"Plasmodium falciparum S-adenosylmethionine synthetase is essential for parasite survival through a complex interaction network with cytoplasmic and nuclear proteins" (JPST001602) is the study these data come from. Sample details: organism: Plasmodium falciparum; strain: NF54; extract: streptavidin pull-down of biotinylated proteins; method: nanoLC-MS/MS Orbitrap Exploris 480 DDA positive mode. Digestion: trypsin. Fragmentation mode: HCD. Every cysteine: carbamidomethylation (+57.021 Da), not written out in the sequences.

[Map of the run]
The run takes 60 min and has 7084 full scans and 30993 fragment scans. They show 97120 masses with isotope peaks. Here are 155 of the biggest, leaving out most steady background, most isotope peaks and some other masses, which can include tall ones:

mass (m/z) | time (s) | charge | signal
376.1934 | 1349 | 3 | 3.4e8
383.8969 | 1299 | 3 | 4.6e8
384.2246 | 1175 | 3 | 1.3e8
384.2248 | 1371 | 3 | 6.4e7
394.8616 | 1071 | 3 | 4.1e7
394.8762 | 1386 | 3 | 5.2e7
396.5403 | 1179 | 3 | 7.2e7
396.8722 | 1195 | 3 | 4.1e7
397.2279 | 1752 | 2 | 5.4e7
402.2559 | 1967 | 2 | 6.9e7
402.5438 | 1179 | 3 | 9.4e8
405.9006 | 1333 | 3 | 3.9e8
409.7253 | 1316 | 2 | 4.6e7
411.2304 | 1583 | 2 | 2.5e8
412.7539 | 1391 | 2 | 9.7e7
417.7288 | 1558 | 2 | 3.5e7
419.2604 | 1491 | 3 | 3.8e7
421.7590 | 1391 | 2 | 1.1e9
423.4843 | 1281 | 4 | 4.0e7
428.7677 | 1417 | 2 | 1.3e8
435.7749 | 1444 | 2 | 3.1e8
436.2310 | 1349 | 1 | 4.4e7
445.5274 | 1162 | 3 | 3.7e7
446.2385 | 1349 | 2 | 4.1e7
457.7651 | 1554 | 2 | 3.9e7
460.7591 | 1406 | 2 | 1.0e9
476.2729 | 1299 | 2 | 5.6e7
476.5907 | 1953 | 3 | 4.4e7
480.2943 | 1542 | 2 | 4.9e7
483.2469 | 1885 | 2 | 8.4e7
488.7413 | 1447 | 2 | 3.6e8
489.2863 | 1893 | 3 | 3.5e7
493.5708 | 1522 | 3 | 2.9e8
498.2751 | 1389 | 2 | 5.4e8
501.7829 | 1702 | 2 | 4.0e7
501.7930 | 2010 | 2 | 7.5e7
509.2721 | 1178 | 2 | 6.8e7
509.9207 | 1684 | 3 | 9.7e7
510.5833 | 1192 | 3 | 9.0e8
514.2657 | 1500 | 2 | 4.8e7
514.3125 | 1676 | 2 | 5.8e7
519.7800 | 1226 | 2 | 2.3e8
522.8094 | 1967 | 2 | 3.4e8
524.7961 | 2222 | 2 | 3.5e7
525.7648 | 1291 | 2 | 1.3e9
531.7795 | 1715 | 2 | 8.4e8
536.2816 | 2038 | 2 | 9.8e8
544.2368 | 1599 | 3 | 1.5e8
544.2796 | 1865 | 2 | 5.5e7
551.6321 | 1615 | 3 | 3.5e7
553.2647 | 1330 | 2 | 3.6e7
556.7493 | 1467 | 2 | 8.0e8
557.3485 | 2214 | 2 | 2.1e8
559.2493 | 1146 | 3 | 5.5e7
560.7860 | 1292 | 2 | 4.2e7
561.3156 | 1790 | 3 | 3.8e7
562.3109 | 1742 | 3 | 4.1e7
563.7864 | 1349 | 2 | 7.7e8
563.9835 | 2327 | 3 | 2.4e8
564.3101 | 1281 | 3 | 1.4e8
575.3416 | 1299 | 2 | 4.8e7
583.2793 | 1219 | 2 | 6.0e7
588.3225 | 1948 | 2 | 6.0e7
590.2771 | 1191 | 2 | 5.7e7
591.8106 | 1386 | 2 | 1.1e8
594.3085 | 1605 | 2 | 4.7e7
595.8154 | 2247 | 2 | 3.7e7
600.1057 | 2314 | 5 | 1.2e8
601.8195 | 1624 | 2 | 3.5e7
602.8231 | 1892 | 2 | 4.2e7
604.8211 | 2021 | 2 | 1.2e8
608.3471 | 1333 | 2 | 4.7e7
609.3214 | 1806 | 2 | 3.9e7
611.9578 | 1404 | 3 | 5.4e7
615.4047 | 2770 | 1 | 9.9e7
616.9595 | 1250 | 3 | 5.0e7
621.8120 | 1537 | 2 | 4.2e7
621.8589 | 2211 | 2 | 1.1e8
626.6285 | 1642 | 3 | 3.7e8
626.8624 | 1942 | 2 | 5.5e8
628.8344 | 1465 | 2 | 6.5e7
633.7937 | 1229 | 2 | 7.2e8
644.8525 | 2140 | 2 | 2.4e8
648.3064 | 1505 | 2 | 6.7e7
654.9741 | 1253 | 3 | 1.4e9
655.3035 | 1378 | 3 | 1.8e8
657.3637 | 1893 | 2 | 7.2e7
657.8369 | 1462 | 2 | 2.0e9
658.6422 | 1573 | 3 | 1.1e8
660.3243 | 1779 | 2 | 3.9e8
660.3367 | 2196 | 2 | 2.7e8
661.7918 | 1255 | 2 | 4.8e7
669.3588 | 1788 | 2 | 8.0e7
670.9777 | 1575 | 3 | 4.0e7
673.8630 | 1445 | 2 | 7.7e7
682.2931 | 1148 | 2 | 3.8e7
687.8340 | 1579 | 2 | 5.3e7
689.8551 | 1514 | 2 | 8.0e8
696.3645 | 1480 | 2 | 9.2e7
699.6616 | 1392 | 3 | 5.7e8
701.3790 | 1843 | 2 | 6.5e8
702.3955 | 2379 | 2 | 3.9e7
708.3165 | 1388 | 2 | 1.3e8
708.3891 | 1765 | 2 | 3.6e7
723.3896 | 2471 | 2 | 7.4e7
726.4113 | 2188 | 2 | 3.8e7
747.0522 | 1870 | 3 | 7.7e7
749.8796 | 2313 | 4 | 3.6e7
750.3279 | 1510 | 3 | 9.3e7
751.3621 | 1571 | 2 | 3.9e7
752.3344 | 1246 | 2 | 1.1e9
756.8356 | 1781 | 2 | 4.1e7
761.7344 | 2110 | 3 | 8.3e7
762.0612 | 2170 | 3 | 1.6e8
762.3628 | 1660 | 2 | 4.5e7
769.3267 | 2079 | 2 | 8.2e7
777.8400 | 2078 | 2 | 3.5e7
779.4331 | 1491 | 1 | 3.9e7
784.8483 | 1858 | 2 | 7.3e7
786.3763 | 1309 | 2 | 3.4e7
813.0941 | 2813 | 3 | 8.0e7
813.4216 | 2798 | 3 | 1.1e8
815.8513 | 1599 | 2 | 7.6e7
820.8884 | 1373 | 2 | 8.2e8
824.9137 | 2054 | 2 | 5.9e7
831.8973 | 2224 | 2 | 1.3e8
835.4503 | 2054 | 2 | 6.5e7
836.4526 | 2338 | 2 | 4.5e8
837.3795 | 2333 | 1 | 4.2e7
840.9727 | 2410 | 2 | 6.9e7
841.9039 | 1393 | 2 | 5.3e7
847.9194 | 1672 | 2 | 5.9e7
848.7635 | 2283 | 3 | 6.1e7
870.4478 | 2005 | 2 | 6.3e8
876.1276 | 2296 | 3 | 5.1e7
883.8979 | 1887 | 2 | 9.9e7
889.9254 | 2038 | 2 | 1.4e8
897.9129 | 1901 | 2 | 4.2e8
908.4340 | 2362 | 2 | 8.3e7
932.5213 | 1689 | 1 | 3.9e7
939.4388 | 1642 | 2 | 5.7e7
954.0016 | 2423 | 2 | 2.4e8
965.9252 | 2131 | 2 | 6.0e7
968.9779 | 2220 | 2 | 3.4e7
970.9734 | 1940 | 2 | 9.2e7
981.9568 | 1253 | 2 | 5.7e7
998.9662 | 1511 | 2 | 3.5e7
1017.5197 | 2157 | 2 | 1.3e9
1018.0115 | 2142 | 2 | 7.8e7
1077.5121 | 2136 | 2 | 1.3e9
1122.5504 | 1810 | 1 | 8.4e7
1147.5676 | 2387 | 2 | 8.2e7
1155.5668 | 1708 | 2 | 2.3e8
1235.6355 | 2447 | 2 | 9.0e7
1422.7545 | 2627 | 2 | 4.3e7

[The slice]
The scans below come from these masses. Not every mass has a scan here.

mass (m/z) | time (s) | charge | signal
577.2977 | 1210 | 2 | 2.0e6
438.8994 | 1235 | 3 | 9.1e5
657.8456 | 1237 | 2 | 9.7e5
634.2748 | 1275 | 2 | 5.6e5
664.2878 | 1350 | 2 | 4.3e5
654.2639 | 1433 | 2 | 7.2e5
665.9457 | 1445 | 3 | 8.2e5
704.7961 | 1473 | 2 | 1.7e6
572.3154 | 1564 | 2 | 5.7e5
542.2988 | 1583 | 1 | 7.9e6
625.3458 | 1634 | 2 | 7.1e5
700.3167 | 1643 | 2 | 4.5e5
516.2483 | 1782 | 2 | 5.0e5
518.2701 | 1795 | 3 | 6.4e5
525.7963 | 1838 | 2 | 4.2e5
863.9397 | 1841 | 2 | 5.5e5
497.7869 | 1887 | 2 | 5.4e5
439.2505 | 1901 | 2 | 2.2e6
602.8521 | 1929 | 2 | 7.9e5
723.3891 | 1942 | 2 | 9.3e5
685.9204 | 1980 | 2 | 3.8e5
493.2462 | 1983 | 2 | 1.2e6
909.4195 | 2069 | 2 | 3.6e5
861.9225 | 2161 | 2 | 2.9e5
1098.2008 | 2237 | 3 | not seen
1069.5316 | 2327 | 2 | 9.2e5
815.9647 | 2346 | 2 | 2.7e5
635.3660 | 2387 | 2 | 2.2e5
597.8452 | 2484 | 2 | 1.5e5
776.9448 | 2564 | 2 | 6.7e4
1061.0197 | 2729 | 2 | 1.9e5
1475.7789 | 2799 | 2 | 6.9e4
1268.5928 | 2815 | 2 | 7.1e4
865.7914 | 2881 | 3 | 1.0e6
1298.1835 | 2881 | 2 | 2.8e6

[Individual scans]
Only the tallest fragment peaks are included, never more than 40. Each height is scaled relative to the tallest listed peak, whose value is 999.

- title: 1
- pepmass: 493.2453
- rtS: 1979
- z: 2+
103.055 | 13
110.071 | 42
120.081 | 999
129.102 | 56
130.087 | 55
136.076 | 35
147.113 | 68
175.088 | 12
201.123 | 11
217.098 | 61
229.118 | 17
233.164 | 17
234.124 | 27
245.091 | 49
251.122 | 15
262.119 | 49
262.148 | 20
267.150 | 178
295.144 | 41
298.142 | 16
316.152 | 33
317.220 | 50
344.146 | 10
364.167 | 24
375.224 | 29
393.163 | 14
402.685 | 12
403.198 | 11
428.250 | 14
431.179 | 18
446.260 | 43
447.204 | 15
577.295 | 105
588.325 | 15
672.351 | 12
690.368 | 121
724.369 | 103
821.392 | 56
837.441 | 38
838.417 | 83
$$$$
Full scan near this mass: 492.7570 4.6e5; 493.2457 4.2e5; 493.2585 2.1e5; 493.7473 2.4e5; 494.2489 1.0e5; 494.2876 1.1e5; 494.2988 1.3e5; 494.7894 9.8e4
ID: FNFMEGLK
Match confidence: near certain, 99%
Lower-ranked matches: nothing close
Peaks accounted for: Imm-F = 120.081; y1-H2O = 129.102; y1-NH3 = 130.087; y1 = 147.113; a2 = 234.124; b2-NH3 = 245.091; b2 = 262.119; y3 = 317.220; y4-H2O = 428.250; y4 = 446.260; y5 = 577.295; y6 = 724.369; y7-NH3 = 821.392; y7 = 838.417

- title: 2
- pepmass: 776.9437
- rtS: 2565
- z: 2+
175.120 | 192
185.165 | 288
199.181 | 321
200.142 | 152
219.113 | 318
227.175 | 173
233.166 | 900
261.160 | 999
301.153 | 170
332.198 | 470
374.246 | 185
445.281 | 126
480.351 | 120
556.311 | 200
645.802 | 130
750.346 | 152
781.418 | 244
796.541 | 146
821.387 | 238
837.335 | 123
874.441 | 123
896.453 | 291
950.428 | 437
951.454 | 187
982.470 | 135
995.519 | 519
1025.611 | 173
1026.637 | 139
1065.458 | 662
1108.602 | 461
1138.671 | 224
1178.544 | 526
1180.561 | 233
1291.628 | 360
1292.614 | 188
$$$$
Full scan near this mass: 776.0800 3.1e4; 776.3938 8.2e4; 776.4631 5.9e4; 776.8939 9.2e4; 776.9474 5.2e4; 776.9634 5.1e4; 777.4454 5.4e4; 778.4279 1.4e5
ID: FALLIVDSATALYR
Match confidence: near certain, 99%
Lower-ranked matches: nothing close
Peaks accounted for: y1 = 175.120; b2 = 219.113; b3 = 332.198; b4 = 445.281; y7 = 781.418; y8 = 896.453; y9 = 995.519; y10 = 1108.602
Further peaks fit a co-eluting peptide: LFILDEADEMLSR/2 at m/z 776.39, with b2 = 261.160; b3 = 374.246; y6 = 750.346; y7 = 821.387; y8 = 950.428; y9 = 1065.458; y10 = 1178.544; y11 = 1291.628

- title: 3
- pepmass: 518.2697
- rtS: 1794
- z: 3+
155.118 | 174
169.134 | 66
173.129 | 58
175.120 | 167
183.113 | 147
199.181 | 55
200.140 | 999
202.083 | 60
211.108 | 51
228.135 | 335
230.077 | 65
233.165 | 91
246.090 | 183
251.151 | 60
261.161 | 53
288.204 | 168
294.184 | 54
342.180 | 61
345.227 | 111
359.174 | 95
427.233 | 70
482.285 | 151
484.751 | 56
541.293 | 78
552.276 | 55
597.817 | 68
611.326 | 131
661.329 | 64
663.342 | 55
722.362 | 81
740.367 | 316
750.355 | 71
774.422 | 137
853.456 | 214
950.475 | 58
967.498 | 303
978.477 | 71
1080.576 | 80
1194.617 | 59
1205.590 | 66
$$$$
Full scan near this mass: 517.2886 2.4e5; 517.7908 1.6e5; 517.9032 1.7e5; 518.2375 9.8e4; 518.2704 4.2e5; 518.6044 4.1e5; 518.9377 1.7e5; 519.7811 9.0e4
ID: NLMNLNIEEHGLR
Match confidence: near certain, 99%
Lower-ranked matches: nothing close
Peaks accounted for: y1 = 175.120; a2 = 200.140; b2-NH3 = 211.108; b2 = 228.135; MN internal = 246.090; y2 = 288.204; NLN internal = 342.180; y3 = 345.227; b3 = 359.174; y7++ = 427.233; y4 = 482.285; y10++ = 597.817; y5 = 611.326; y11++ = 663.342; y6-H2O = 722.362; y6 = 740.367; y7 = 853.456; y8-NH3 = 950.475; y8 = 967.498; y9 = 1080.576; y10 = 1194.617

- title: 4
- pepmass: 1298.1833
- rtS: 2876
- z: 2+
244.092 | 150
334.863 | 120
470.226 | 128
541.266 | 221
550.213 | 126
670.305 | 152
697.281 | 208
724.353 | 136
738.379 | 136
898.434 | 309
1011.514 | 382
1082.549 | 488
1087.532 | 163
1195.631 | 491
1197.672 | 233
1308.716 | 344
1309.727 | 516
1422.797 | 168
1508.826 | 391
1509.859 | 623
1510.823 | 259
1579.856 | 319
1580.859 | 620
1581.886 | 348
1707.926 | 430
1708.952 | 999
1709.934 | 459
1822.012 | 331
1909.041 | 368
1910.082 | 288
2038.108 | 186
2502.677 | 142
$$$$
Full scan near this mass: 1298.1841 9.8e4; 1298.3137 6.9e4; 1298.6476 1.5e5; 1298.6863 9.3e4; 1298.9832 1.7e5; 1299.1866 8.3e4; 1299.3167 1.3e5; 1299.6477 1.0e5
ID: SAVETAESIQASLIIALTETGYTAR
Match confidence: very likely, 90%
Lower-ranked matches: nothing close
Peaks accounted for: b5-H2O = 470.226; b6-H2O = 541.266; b7-H2O = 670.305; y8 = 898.434; y9 = 1011.514; y10 = 1082.549; b11 = 1087.532; y11 = 1195.631; y12 = 1308.716; y12 13C = 1309.727; y14 = 1508.826; y15 = 1579.856; y16 = 1707.926

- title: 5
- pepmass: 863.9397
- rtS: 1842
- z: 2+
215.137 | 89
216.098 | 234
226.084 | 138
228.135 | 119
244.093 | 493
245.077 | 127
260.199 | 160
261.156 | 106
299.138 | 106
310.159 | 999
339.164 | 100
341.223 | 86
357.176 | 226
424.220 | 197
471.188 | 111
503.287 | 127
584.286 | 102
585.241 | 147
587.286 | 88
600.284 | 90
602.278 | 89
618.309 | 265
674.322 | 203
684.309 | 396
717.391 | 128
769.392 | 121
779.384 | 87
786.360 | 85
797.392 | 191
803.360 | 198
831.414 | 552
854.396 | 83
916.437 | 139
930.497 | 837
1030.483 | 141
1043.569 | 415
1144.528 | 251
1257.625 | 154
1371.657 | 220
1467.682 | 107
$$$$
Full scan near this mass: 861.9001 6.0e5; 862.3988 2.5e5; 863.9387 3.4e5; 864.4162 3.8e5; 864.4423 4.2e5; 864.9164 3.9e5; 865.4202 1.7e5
ID: VDDK[Biotin]IVNVDQDIK
Match confidence: very likely, 90%
Lower-ranked matches: nothing close
Peaks accounted for: y2 = 260.199; QDI internal = 357.176; y4 = 503.287; DDK[Biotin] internal = 585.241; y5 = 618.309; b4 = 684.309; y6 = 717.391; a5 = 769.392; b5-H2O = 779.384; b5 = 797.392; y7 = 831.414; y8 = 930.497; y9 = 1043.569; b11 = 1467.682

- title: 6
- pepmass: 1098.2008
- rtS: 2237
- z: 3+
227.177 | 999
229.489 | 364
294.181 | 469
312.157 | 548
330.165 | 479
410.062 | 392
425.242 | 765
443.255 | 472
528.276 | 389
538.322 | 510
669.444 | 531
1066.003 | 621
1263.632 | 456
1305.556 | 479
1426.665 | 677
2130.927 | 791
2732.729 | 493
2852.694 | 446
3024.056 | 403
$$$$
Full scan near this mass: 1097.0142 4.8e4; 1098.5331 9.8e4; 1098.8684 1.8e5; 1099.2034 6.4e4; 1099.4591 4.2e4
ID: ILIDTISYNEPEYSDIYNEQNLHAYFK
Match confidence: toss-up, 60%
Lower-ranked matches: something unlisted [toss-up, 40%]
Peaks accounted for: b2 = 227.177; y2 = 294.181; IDT-H2O internal = 312.157; IDT internal = 330.165; y4 = 528.276; b5-H2O = 538.322; y17++ = 1066.003; y10 = 1263.632; y11 = 1426.665

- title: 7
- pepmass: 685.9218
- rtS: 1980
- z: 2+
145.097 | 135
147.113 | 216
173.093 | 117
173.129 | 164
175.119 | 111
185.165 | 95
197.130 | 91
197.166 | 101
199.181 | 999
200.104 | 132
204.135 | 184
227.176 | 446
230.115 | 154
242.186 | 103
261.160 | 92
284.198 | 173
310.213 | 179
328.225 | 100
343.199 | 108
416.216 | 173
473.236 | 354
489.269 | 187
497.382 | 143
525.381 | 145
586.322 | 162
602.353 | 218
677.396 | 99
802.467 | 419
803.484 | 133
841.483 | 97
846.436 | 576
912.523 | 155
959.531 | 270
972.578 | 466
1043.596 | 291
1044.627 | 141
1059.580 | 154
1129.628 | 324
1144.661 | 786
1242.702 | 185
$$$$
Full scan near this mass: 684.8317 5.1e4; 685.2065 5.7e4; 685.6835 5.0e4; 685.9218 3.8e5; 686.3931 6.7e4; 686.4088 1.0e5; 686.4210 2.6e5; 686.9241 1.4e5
ID: IITAGITVIQVDK
Match confidence: near certain, 99%
Lower-ranked matches: nothing close
Peaks accounted for: TA-CO internal = 145.097; y1 = 147.113; TA internal = 173.093; a2 = 199.181; b2 = 227.176; TAG internal = 230.115; b3-H2O = 310.213; b3 = 328.225; y3-H2O = 343.199; y4 = 489.269; y5 = 602.353; y7 = 802.467; y9 = 972.578; y11 = 1144.661

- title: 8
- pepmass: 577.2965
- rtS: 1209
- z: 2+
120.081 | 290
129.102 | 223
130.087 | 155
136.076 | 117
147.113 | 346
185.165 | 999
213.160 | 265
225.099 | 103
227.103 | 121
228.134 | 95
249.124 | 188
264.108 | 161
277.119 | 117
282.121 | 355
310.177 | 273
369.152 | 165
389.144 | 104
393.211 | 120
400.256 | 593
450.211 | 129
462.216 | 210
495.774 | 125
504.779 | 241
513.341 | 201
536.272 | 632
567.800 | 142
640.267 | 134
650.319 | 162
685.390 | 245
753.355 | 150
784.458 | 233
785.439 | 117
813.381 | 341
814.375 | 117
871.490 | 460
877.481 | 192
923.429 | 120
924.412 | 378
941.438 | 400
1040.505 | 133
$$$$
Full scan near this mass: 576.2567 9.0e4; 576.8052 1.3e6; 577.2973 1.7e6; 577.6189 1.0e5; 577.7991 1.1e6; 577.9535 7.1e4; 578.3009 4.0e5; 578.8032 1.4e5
ID: IVQYNPEYK
Match confidence: very likely, 90%
Lower-ranked matches: nothing close
Peaks accounted for: y1-H2O = 129.102; y1-NH3 = 130.087; Imm-Y = 136.076; y1 = 147.113; a2 = 185.165; b2 = 213.160; PE internal = 227.103; VQ internal = 228.134; y2 = 310.177; y7-H2O++ = 462.216; y4 = 536.272; y5 = 650.319; y6 = 813.381; y7-H2O = 923.429; y7-NH3 = 924.412; y7 = 941.438; y8 = 1040.505

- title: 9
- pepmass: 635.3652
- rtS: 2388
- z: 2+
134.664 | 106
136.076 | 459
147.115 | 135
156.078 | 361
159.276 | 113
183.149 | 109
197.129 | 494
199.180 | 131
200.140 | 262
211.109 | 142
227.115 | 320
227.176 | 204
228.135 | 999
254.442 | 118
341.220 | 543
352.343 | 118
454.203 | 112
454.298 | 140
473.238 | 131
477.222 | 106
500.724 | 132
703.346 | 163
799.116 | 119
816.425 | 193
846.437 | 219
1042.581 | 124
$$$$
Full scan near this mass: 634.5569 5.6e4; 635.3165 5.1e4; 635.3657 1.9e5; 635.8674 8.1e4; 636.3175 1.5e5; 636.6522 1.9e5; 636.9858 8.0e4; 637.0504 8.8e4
ID: LNLLLYEAIAH
Match confidence: near certain, 99%
Lower-ranked matches: nothing close
Peaks accounted for: Imm-Y = 136.076; y1 = 156.078; LL-CO internal = 199.180; a2 = 200.140; b2-NH3 = 211.109; y2 = 227.115; LL internal = 227.176; b2 = 228.135; b3 = 341.220; b4 = 454.298; y6 = 703.346; y7 = 816.425; y9 = 1042.581

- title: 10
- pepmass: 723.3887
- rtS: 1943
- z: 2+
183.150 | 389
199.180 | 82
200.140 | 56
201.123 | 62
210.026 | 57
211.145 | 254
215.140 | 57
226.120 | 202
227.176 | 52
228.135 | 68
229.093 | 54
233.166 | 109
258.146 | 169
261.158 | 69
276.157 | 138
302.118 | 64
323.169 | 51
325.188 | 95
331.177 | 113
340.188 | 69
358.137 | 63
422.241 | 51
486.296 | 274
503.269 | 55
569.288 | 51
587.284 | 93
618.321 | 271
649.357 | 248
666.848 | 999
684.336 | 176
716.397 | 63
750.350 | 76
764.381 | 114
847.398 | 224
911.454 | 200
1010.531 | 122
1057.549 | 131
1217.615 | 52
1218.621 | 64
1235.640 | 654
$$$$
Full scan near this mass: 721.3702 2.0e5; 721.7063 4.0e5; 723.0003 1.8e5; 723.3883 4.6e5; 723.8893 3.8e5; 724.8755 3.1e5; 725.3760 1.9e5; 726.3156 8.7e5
ID: IPPQVFDYPIEK
Match confidence: near certain, 99%
Lower-ranked matches: nothing close
Peaks accounted for: a2 = 183.150; QV-CO internal = 200.140; b2 = 211.145; PQ internal = 226.120; QV internal = 228.135; y2-H2O = 258.146; y2 = 276.157; PQV internal = 325.188; PIE internal = 340.188; PPQV internal = 422.241; y4 = 486.296; PQVFD internal = 587.284; y10++ = 618.321; y5 = 649.357; y11++ = 666.848; PPQVFD internal = 684.336; PQVFDY internal = 750.350; y6 = 764.381; y7 = 911.454; y8 = 1010.531; b9 = 1057.549; y10-H2O = 1217.615; y10-NH3 = 1218.621; y10 = 1235.640

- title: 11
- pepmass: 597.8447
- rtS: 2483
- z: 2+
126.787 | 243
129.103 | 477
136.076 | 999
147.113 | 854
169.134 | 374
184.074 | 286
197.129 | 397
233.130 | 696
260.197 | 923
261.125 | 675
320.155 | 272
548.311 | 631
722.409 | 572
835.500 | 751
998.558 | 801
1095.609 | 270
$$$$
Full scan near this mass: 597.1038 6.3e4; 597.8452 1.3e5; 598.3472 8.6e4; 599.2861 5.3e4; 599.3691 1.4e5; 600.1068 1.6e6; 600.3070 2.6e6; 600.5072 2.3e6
ID: VPYLSIFDIK
Match confidence: near certain, 99%
Lower-ranked matches: nothing close
Peaks accounted for: y1-H2O = 129.103; Imm-Y = 136.076; y1 = 147.113; a2 = 169.134; b2 = 197.129; PY-CO internal = 233.130; y2 = 260.197; PY internal = 261.125; y9++ = 548.311; y6 = 722.409; y7 = 835.500; y8 = 998.558; y9 = 1095.609

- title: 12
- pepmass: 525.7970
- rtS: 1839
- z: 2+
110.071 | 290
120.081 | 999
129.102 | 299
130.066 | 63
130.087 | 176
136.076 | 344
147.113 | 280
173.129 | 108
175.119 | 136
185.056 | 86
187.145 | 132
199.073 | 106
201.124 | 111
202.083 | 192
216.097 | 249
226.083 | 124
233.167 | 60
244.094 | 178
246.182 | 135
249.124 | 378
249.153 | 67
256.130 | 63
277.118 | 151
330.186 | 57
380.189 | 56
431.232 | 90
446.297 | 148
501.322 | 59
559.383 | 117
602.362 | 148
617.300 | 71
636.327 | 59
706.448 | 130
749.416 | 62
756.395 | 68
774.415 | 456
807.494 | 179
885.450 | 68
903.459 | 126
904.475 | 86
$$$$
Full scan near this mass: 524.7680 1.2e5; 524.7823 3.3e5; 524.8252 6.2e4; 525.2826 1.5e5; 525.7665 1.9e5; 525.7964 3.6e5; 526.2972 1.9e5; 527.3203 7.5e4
ID: NETFISIVK
Match confidence: near certain, 99%
Lower-ranked matches: nothing close
Peaks accounted for: Imm-F = 120.081; y1-H2O = 129.102; y1-NH3 = 130.087; y1 = 147.113; IS-CO internal = 173.129; IS internal = 201.124; a2 = 216.097; b2-H2O = 226.083; b2 = 244.094; y2 = 246.182; TF internal = 249.124; y4 = 446.297; y5 = 559.383; y6 = 706.448; y7 = 807.494; b8 = 904.475

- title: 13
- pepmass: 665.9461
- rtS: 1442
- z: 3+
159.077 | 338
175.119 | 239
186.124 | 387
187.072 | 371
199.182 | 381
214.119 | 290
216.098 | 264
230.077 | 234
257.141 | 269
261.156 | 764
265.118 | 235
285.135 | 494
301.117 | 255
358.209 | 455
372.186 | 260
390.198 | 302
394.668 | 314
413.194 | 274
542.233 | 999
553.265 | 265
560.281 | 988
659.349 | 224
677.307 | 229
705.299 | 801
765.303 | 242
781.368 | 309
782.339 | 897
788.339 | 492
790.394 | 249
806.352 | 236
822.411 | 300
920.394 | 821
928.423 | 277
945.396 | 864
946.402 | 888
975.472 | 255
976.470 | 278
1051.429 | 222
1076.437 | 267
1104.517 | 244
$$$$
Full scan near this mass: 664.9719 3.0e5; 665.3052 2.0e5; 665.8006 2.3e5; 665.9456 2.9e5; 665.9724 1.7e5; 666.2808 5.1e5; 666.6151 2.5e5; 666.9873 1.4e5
ID: HFGAEYTNMYDNYENK
Match confidence: near certain, 99%
Lower-ranked matches: nothing close
Peaks accounted for: TN internal = 216.098; DN internal = 230.077; a2 = 257.141; y2 = 261.156; YT internal = 265.118; b2 = 285.135; y3-H2O = 372.186; y3 = 390.198; b7-H2O++ = 394.668; b4 = 413.194; b5 = 542.233; y4 = 553.265; a6 = 677.307; b6 = 705.299; y6-NH3 = 765.303; y6 = 782.339; b7-H2O = 788.339; b7 = 806.352; b8 = 920.394; y7 = 945.396; y7 13C = 946.402; b9 = 1051.429; y8 = 1076.437

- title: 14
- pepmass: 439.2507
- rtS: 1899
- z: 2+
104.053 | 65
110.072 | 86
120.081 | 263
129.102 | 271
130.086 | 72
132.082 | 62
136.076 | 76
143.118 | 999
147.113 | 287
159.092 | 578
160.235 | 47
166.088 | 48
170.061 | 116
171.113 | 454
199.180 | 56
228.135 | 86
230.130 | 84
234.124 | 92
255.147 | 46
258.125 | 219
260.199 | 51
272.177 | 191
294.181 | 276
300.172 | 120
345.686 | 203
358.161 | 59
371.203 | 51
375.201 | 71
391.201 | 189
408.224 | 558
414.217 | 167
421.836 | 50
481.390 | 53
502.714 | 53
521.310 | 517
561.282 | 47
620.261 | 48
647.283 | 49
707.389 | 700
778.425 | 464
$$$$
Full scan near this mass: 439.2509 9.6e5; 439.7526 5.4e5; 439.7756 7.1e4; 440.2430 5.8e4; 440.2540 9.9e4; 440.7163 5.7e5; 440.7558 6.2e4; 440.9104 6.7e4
ID: VAWINFK
Match confidence: near certain, 99%
Lower-ranked matches: nothing close
Peaks accounted for: Imm-F = 120.081; y1-H2O = 129.102; y1-NH3 = 130.086; a2 = 143.118; y1 = 147.113; Imm-W = 159.092; b2 = 171.113; IN internal = 228.135; AW-CO internal = 230.130; AW internal = 258.125; WI-CO internal = 272.177; y2 = 294.181; WI internal = 300.172; y5-NH3++ = 345.686; INF internal = 375.201; y3-NH3 = 391.201; y3 = 408.224; WIN internal = 414.217; y4 = 521.310; WINF internal = 561.282; y5 = 707.389; y6 = 778.425

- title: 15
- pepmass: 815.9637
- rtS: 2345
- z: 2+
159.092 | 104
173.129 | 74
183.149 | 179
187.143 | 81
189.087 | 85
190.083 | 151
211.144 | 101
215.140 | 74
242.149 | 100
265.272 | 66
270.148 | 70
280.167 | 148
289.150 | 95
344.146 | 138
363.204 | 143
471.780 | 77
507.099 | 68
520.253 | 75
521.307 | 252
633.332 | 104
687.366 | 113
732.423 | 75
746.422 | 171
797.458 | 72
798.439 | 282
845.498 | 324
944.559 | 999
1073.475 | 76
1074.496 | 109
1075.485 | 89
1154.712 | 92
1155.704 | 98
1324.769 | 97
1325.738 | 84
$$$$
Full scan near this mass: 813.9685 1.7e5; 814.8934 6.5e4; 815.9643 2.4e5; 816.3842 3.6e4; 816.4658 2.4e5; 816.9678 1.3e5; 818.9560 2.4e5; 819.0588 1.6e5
ID: IDGPHLIVVPLSTVGN
Match confidence: near certain, 99%
Lower-ranked matches: nothing close
Peaks accounted for: PL-CO internal = 183.149; ST internal = 189.087; y2 = 190.083; PL internal = 211.144; y3 = 289.150; b5 = 520.253; b10++ = 521.307; b6 = 633.332; y7 = 687.366; b7 = 746.422; b8 = 845.498; b9 = 944.559; b11 = 1154.712; b13-H2O = 1324.769

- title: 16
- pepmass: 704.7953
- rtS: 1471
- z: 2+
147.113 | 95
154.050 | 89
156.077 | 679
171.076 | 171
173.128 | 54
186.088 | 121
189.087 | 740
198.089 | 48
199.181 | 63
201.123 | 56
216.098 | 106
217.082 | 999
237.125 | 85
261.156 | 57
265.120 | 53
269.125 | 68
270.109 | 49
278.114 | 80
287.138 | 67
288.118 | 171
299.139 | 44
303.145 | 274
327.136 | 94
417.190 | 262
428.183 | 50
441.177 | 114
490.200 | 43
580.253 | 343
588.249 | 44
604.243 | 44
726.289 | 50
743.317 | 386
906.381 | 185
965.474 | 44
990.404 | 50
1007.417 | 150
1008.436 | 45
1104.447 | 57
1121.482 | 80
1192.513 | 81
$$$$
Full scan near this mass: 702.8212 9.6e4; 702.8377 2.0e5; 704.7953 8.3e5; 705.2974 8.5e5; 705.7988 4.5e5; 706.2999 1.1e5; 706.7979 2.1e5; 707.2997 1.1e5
ID: SEANTYYYNFH
Match confidence: near certain, 99%
Lower-ranked matches: nothing close
Peaks accounted for: y1 = 156.077; AN internal = 186.088; a2 = 189.087; NT-H2O internal = 198.089; NT internal = 216.098; b2 = 217.082; TY-CO internal = 237.125; TY internal = 265.120; ANT-H2O internal = 269.125; b3-H2O = 270.109; YN internal = 278.114; ANT internal = 287.138; b3 = 288.118; YY-CO internal = 299.139; y2 = 303.145; YY internal = 327.136; y3 = 417.190; TYY internal = 428.183; YYN internal = 441.177; YYY internal = 490.200; y4 = 580.253; y9-NH3++ = 588.249; YYYN internal = 604.243; y5-NH3 = 726.289; y5 = 743.317; y6 = 906.381; y7-NH3 = 990.404; y7 = 1007.417; y8-NH3 = 1104.447; y8 = 1121.482; y9 = 1192.513

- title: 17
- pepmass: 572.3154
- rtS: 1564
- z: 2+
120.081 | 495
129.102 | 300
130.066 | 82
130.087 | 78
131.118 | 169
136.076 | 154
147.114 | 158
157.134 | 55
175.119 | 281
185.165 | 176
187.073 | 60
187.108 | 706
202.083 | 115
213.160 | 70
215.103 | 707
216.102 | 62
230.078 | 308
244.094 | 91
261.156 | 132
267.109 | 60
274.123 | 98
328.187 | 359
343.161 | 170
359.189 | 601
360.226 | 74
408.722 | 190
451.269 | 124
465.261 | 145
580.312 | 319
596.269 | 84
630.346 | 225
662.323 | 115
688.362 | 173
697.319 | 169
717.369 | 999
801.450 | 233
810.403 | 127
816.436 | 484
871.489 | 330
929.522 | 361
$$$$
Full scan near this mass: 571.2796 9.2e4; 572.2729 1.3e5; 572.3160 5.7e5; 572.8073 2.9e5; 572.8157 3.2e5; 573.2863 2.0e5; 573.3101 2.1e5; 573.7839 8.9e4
ID: DVLVHEYLR
Match confidence: near certain, 99%
Lower-ranked matches: nothing close
Peaks accounted for: Imm-Y = 136.076; y1 = 175.119; VL-CO internal = 185.165; a2 = 187.108; VL internal = 213.160; b2 = 215.103; HE internal = 267.109; b3 = 328.187; y5++ = 359.189; y6++ = 408.722; y3 = 451.269; y7++ = 465.261; y4 = 580.312; y5 = 717.369; y6 = 816.436; y7 = 929.522

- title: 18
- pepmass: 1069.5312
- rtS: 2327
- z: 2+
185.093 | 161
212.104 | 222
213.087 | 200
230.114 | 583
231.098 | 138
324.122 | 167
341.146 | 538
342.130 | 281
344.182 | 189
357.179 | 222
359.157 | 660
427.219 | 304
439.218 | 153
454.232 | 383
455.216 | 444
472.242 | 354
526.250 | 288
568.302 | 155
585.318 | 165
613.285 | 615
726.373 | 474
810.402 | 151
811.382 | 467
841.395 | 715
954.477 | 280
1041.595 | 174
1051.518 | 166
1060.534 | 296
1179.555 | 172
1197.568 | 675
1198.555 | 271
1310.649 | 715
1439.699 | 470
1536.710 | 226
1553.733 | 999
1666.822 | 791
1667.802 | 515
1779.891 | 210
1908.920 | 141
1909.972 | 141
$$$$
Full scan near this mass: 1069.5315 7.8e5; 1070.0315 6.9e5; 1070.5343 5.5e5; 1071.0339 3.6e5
ID: QTEILNELENIDLSSYEK
Match confidence: near certain, 99%
Lower-ranked matches: nothing close
Peaks accounted for: b2-H2O = 212.104; b2-NH3 = 213.087; b2 = 230.114; TE internal = 231.098; b3-H2O = 341.146; b3-NH3 = 342.130; TEI internal = 344.182; LNE internal = 357.179; b3 = 359.157; y3 = 439.218; b4-H2O = 454.232; b4-NH3 = 455.216; b4 = 472.242; y4 = 526.250; b5-NH3 = 568.302; b5 = 585.318; y5 = 613.285; y6 = 726.373; b7-H2O = 810.402; b7-NH3 = 811.382; y7 = 841.395; y8 = 954.477; prec-H2O++ = 1060.534; y10-H2O = 1179.555; y10 = 1197.568; y11 = 1310.649; y12 = 1439.699; y13-NH3 = 1536.710; y13 = 1553.733; y14 = 1666.822; y15 = 1779.891; y16 = 1908.920

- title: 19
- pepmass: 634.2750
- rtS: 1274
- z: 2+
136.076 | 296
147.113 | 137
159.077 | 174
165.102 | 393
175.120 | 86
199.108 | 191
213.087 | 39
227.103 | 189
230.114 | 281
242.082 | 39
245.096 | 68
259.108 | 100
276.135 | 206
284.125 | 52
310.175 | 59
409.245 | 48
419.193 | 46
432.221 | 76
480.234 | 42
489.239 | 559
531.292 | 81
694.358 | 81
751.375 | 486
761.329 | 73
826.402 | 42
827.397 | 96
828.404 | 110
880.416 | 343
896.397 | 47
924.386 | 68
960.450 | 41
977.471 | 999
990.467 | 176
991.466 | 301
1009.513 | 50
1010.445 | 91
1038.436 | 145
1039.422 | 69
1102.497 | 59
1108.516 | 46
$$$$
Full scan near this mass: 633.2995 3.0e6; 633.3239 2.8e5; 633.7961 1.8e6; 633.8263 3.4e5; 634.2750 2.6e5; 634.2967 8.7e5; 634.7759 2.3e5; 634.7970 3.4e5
ID: RYDYYYNPN
Match confidence: toss-up, 50%
Lower-ranked matches: something unlisted [toss-up, 50%]
Peaks accounted for: Imm-Y = 136.076; y2-NH3 = 213.087; y2 = 230.114; b5 = 761.329; a6 = 896.397; b6 = 924.386; b7 = 1038.436

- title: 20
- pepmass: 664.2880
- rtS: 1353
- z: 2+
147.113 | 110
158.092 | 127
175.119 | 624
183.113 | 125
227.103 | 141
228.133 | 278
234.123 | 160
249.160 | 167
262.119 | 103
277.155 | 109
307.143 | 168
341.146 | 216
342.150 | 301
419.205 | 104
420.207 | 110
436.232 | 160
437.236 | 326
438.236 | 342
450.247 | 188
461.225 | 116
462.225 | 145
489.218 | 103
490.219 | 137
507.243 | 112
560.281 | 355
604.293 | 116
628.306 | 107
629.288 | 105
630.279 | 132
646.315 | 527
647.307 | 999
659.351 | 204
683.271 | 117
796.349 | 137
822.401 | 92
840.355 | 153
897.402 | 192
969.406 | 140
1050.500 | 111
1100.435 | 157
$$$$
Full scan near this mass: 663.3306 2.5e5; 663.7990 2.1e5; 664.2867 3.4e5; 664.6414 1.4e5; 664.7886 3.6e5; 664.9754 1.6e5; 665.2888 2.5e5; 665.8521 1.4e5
ID: LNMEEEQFCK
Match confidence: near certain, 99%
Lower-ranked matches: nothing close
Peaks accounted for: y1 = 147.113; b2 = 228.133; y2 = 307.143; b3-NH3 = 342.150; y6 = 840.355; y7 = 969.406; y8 = 1100.435

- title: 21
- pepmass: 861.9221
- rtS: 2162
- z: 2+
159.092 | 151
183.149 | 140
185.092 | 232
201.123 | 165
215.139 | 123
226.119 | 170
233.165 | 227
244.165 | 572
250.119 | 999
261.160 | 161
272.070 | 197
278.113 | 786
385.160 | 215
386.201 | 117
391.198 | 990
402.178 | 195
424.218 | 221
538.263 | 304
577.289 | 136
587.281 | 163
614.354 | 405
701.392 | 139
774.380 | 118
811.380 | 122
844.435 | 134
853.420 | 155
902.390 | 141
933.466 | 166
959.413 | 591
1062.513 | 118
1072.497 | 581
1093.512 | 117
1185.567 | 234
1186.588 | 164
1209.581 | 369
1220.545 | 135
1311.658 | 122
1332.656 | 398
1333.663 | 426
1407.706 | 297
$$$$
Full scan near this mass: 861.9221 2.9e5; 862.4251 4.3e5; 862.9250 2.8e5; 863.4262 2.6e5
ID: NYIFIIGGEEYNYK
Match confidence: near certain, 99%
Lower-ranked matches: nothing close
Peaks accounted for: IF-CO internal = 233.165; a2 = 250.119; IF internal = 261.160; b2 = 278.113; b3 = 391.198; y3 = 424.218; b4 = 538.263; y4 = 587.281; prec-NH3++ = 853.420; y7 = 902.390; y8 = 959.413; y9 = 1072.497; y10 = 1185.567; y11 = 1332.656; y11 13C = 1333.663

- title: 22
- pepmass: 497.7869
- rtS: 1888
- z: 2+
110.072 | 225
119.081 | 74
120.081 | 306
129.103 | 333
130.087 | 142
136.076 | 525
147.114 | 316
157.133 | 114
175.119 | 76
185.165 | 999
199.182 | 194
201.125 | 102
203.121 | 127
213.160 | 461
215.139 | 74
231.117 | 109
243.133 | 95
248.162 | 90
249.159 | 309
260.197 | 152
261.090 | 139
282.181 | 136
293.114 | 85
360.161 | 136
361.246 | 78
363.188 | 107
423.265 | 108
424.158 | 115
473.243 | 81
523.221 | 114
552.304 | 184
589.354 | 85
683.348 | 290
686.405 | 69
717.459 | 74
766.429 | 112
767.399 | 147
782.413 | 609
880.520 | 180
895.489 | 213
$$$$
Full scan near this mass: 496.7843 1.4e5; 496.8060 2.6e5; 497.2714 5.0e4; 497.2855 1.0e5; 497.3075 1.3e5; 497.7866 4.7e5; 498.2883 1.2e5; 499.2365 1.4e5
ID: VLVMEYIK
Match confidence: near certain, 99%
Lower-ranked matches: nothing close
Peaks accounted for: y1-H2O = 129.103; y1-NH3 = 130.087; Imm-Y = 136.076; y1 = 147.114; a2 = 185.165; VM-CO internal = 203.121; b2 = 213.160; VM internal = 231.117; y2 = 260.197; ME internal = 261.090; EY internal = 293.114; VME internal = 360.161; y3 = 423.265; MEY internal = 424.158; LVME internal = 473.243; VMEY internal = 523.221; y4 = 552.304; y5 = 683.348; y6 = 782.413; y7 = 895.489

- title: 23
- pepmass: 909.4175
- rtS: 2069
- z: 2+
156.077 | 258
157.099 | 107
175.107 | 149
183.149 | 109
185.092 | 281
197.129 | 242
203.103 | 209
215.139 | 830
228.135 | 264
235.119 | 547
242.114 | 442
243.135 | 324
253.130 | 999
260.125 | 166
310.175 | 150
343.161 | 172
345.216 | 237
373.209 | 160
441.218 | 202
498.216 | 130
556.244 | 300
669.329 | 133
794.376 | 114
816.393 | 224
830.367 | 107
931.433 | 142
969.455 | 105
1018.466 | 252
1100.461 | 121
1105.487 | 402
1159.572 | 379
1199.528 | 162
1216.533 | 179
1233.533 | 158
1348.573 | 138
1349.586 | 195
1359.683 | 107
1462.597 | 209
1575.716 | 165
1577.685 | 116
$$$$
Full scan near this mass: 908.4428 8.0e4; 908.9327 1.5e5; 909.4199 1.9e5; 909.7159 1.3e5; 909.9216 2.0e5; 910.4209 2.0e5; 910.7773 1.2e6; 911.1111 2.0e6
ID: EILNDQSSDFLDMYK
Match confidence: near certain, 99%
Lower-ranked matches: nothing close
Peaks accounted for: a2 = 215.139; b2 = 243.135; y2 = 310.175; LND internal = 343.161; y3 = 441.218; y4 = 556.244; y5 = 669.329; y6 = 816.393; y7 = 931.433; y8 = 1018.466; y9 = 1105.487; y10-NH3 = 1216.533; y10 = 1233.533; y11 = 1348.573; y11 13C = 1349.586; y12 = 1462.597; y13 = 1575.716

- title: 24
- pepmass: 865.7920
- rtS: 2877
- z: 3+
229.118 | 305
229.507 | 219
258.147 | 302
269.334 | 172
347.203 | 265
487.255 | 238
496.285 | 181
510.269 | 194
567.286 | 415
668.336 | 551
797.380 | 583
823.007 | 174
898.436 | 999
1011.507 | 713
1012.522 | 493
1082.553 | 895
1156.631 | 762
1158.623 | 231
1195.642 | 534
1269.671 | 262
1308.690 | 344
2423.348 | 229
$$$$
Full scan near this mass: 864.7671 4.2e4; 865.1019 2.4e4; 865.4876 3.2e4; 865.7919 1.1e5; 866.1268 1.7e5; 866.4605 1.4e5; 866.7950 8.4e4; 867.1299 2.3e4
Same neutral mass as scan 4, in a different charge state and at about the same time. Recurring here: scan 4's y8, y9, y10, y11 and y12.
ID: SAVETAESIQASLIIALTETGYTAR
Match confidence: very likely, 90%
Lower-ranked matches: nothing close
Peaks accounted for: VE internal = 229.118; b3 = 258.147; y3 = 347.203; y4 = 510.269; y5 = 567.286; y6 = 668.336; y7 = 797.380; y8 = 898.436; y9 = 1011.507; y10 = 1082.553; y11 = 1195.642; y12 = 1308.690

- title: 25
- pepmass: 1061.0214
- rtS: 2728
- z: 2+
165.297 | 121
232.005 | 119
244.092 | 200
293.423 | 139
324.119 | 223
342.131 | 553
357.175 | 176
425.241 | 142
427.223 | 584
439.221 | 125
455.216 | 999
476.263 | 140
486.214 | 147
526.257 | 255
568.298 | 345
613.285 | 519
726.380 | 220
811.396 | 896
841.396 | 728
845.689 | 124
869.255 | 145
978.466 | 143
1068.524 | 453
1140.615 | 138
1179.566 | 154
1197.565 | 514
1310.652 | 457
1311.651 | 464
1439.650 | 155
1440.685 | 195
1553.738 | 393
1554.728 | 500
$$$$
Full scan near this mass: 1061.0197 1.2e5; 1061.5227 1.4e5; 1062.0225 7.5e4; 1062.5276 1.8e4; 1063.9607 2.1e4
Against scan 18, the neutral mass is about 17.02 Da lighter. Shared peaks include scan 18's y3, y4, y5, y7, y10, y11 and y13. Moved by the same mass: that scan's b3 to 342.131, b4 to 455.216, b5 to 568.298.
ID: [Gln->pyro-Glu]-QTEILNELENIDLSSYEK
Match confidence: near certain, 99%
Lower-ranked matches: nothing close
Peaks accounted for: NE internal = 244.092; b3-H2O = 324.119; b3 = 342.131; LNE internal = 357.175; a4 = 427.223; y3 = 439.221; b4 = 455.216; y4 = 526.257; b5 = 568.298; y5 = 613.285; y7 = 841.396; y9 = 1068.524; y10-H2O = 1179.566; y10 = 1197.565; y11 = 1310.652; y11 13C = 1311.651; y13 = 1553.738; y13 13C = 1554.728

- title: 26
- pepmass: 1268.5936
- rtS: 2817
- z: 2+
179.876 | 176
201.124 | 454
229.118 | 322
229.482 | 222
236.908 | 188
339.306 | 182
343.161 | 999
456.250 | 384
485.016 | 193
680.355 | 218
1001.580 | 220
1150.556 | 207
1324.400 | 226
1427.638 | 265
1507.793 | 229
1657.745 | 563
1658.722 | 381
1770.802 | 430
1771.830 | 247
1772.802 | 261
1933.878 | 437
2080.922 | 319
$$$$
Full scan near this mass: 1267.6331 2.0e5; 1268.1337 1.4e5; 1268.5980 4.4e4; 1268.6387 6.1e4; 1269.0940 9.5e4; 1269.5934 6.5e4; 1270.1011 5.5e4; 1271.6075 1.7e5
ID: DINIFYIDDNYNENLFNMIR
Match confidence: very likely, 90%
Lower-ranked matches: nothing close
Peaks accounted for: a2 = 201.124; b2 = 229.118; b3 = 343.161; b4 = 456.250; y5 = 680.355; y9 = 1150.556; y13 = 1657.745; y14 = 1770.802; y15 = 1933.878; y16 = 2080.922

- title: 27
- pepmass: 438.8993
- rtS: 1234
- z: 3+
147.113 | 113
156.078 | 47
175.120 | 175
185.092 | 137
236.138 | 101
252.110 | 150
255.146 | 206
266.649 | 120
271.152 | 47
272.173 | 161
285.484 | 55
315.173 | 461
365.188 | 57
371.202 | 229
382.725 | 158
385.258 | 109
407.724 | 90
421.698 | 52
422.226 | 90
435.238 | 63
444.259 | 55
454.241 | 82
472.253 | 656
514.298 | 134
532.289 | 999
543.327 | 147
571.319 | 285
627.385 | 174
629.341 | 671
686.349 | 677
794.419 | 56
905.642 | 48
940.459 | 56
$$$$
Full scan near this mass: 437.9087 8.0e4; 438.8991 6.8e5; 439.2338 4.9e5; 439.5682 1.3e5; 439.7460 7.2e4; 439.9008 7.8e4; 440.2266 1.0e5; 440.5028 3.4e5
ID: RVDTVDPPYPR
Match confidence: near certain, 99%
Lower-ranked matches: nothing close
Peaks accounted for: y1 = 175.120; y2-NH3 = 255.146; y4++ = 266.649; y2 = 272.173; y5++ = 315.173; b3 = 371.202; y7++ = 422.226; y3 = 435.238; a4 = 444.259; b4-H2O = 454.241; b4 = 472.253; y4 = 532.289; a5 = 543.327; b5 = 571.319; y5 = 629.341; b6 = 686.349

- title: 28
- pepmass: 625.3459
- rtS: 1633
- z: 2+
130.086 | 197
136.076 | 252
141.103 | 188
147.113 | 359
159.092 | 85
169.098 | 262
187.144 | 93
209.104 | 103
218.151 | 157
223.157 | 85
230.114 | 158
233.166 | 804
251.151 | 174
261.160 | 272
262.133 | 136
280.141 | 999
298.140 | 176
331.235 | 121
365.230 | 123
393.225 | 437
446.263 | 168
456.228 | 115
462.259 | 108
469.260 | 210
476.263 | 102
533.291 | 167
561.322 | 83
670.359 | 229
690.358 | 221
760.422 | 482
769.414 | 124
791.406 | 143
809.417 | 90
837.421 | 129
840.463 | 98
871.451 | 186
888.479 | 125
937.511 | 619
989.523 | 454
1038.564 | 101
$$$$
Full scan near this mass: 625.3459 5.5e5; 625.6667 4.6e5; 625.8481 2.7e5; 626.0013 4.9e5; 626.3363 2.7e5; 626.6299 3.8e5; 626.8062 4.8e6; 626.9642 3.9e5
ID: FLTQSNIDIAK
Match confidence: near certain, 99%
Lower-ranked matches: nothing close
Peaks accounted for: y1-NH3 = 130.086; y1 = 147.113; y2 = 218.151; a2 = 233.166; b2 = 261.160; y3 = 331.235; y4 = 446.263; y7 = 760.422; y8-NH3 = 871.451; y8 = 888.479; y9 = 989.523

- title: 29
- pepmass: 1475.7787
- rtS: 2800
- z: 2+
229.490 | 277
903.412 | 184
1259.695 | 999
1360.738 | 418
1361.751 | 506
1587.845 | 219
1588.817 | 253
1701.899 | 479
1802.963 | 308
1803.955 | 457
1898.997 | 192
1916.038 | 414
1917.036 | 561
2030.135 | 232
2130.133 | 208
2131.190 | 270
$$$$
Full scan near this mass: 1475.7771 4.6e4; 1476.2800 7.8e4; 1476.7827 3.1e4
ID: DIETPTYTILTN[Deamidated]NITPEYINLELLR
Match confidence: toss-up, 40%
Lower-ranked matches: DIETPTYTILTNN[Deamidated]ITPEYINLELLR [long shot, 30%]; DIETPTYTILTNNITPEYINLELLR picked at isotope +1 [long shot, 10%]; something unlisted [long shot, 20%]
Peaks accounted for (best match): b8-H2O = 903.412; y10 = 1259.695; y11 = 1360.738; y11 13C = 1361.751; y13 = 1587.845; y15 = 1803.955; y16-H2O = 1898.997; y16 = 1917.036; y17 = 2030.135; y18 = 2131.190

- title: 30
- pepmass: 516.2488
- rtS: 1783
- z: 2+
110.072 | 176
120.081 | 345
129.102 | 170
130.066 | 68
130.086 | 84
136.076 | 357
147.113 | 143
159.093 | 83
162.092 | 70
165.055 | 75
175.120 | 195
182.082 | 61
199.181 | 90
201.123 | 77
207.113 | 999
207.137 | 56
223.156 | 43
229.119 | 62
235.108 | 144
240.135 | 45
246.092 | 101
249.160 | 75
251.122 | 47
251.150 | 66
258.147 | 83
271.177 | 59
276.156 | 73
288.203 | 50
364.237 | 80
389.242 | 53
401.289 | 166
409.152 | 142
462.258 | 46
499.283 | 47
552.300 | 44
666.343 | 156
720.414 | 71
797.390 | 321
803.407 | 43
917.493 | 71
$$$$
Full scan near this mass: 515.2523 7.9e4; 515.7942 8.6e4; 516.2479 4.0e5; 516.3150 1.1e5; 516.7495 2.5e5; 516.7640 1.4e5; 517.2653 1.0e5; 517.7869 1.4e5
ID: SFMNYLEK
Match confidence: near certain, 99%
Lower-ranked matches: nothing close
Peaks accounted for: Imm-F = 120.081; y1-H2O = 129.102; y1-NH3 = 130.086; Imm-Y = 136.076; y1 = 147.113; a2 = 207.113; b2 = 235.108; MN internal = 246.092; y2-H2O = 258.147; y2 = 276.156; y3 = 389.242; MNY internal = 409.152; y4 = 552.300; y5 = 666.343; y6 = 797.390

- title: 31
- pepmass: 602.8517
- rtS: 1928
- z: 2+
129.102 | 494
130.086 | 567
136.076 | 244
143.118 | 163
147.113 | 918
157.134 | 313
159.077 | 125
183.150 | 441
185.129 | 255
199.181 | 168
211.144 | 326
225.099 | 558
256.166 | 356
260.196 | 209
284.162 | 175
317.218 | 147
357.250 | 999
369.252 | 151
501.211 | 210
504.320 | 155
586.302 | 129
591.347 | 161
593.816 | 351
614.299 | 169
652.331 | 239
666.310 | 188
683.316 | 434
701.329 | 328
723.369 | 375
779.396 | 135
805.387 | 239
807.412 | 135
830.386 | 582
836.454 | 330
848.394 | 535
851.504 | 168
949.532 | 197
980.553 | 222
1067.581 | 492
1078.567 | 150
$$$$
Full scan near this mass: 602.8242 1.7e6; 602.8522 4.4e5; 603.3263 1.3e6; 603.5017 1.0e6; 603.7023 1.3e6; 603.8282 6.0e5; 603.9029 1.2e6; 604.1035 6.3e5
ID: AAIILAGYDGIK
Match confidence: near certain, 99%
Lower-ranked matches: nothing close
Peaks accounted for: y1-H2O = 129.102; y1-NH3 = 130.086; Imm-Y = 136.076; y1 = 147.113; b3 = 256.166; y2 = 260.196; y3 = 317.218; b4 = 369.252; y6 = 652.331; y7 = 723.369; y8 = 836.454; y9 = 949.532

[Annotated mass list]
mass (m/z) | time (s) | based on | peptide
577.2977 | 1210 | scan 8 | IVQYNPEYK
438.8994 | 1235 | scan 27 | RVDTVDPPYPR
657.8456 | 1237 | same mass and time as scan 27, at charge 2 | RVDTVDPPYPR
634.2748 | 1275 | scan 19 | RYDYYYNPN (only a guess)
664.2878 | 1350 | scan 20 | LNMEEEQFCK
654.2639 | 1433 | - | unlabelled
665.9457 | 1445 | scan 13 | HFGAEYTNMYDNYENK
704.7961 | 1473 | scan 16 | SEANTYYYNFH
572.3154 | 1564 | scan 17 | DVLVHEYLR
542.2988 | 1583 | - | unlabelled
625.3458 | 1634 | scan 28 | FLTQSNIDIAK
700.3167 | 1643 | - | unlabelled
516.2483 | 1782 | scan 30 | SFMNYLEK
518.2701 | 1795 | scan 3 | NLMNLNIEEHGLR
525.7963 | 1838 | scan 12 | NETFISIVK
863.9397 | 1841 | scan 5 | VDDK[Biotin]IVNVDQDIK
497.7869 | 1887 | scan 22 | VLVMEYIK
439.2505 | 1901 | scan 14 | VAWINFK
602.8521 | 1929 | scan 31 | AAIILAGYDGIK
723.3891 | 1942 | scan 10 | IPPQVFDYPIEK
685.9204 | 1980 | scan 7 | IITAGITVIQVDK
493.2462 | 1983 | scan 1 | FNFMEGLK
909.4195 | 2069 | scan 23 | EILNDQSSDFLDMYK
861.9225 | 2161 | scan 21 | NYIFIIGGEEYNYK
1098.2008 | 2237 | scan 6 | ILIDTISYNEPEYSDIYNEQNLHAYFK (uncertain)
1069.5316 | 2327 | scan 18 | QTEILNELENIDLSSYEK
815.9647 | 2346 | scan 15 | IDGPHLIVVPLSTVGN
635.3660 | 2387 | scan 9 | LNLLLYEAIAH
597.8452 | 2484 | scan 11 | VPYLSIFDIK
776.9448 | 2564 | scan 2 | FALLIVDSATALYR
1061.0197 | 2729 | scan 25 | [Gln->pyro-Glu]-QTEILNELENIDLSSYEK
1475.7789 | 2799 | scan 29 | DIETPTYTILTN[Deamidated]NITPEYINLELLR (only a guess)
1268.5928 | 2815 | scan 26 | DINIFYIDDNYNENLFNMIR
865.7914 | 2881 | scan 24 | SAVETAESIQASLIIALTETGYTAR
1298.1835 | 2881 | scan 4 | SAVETAESIQASLIIALTETGYTAR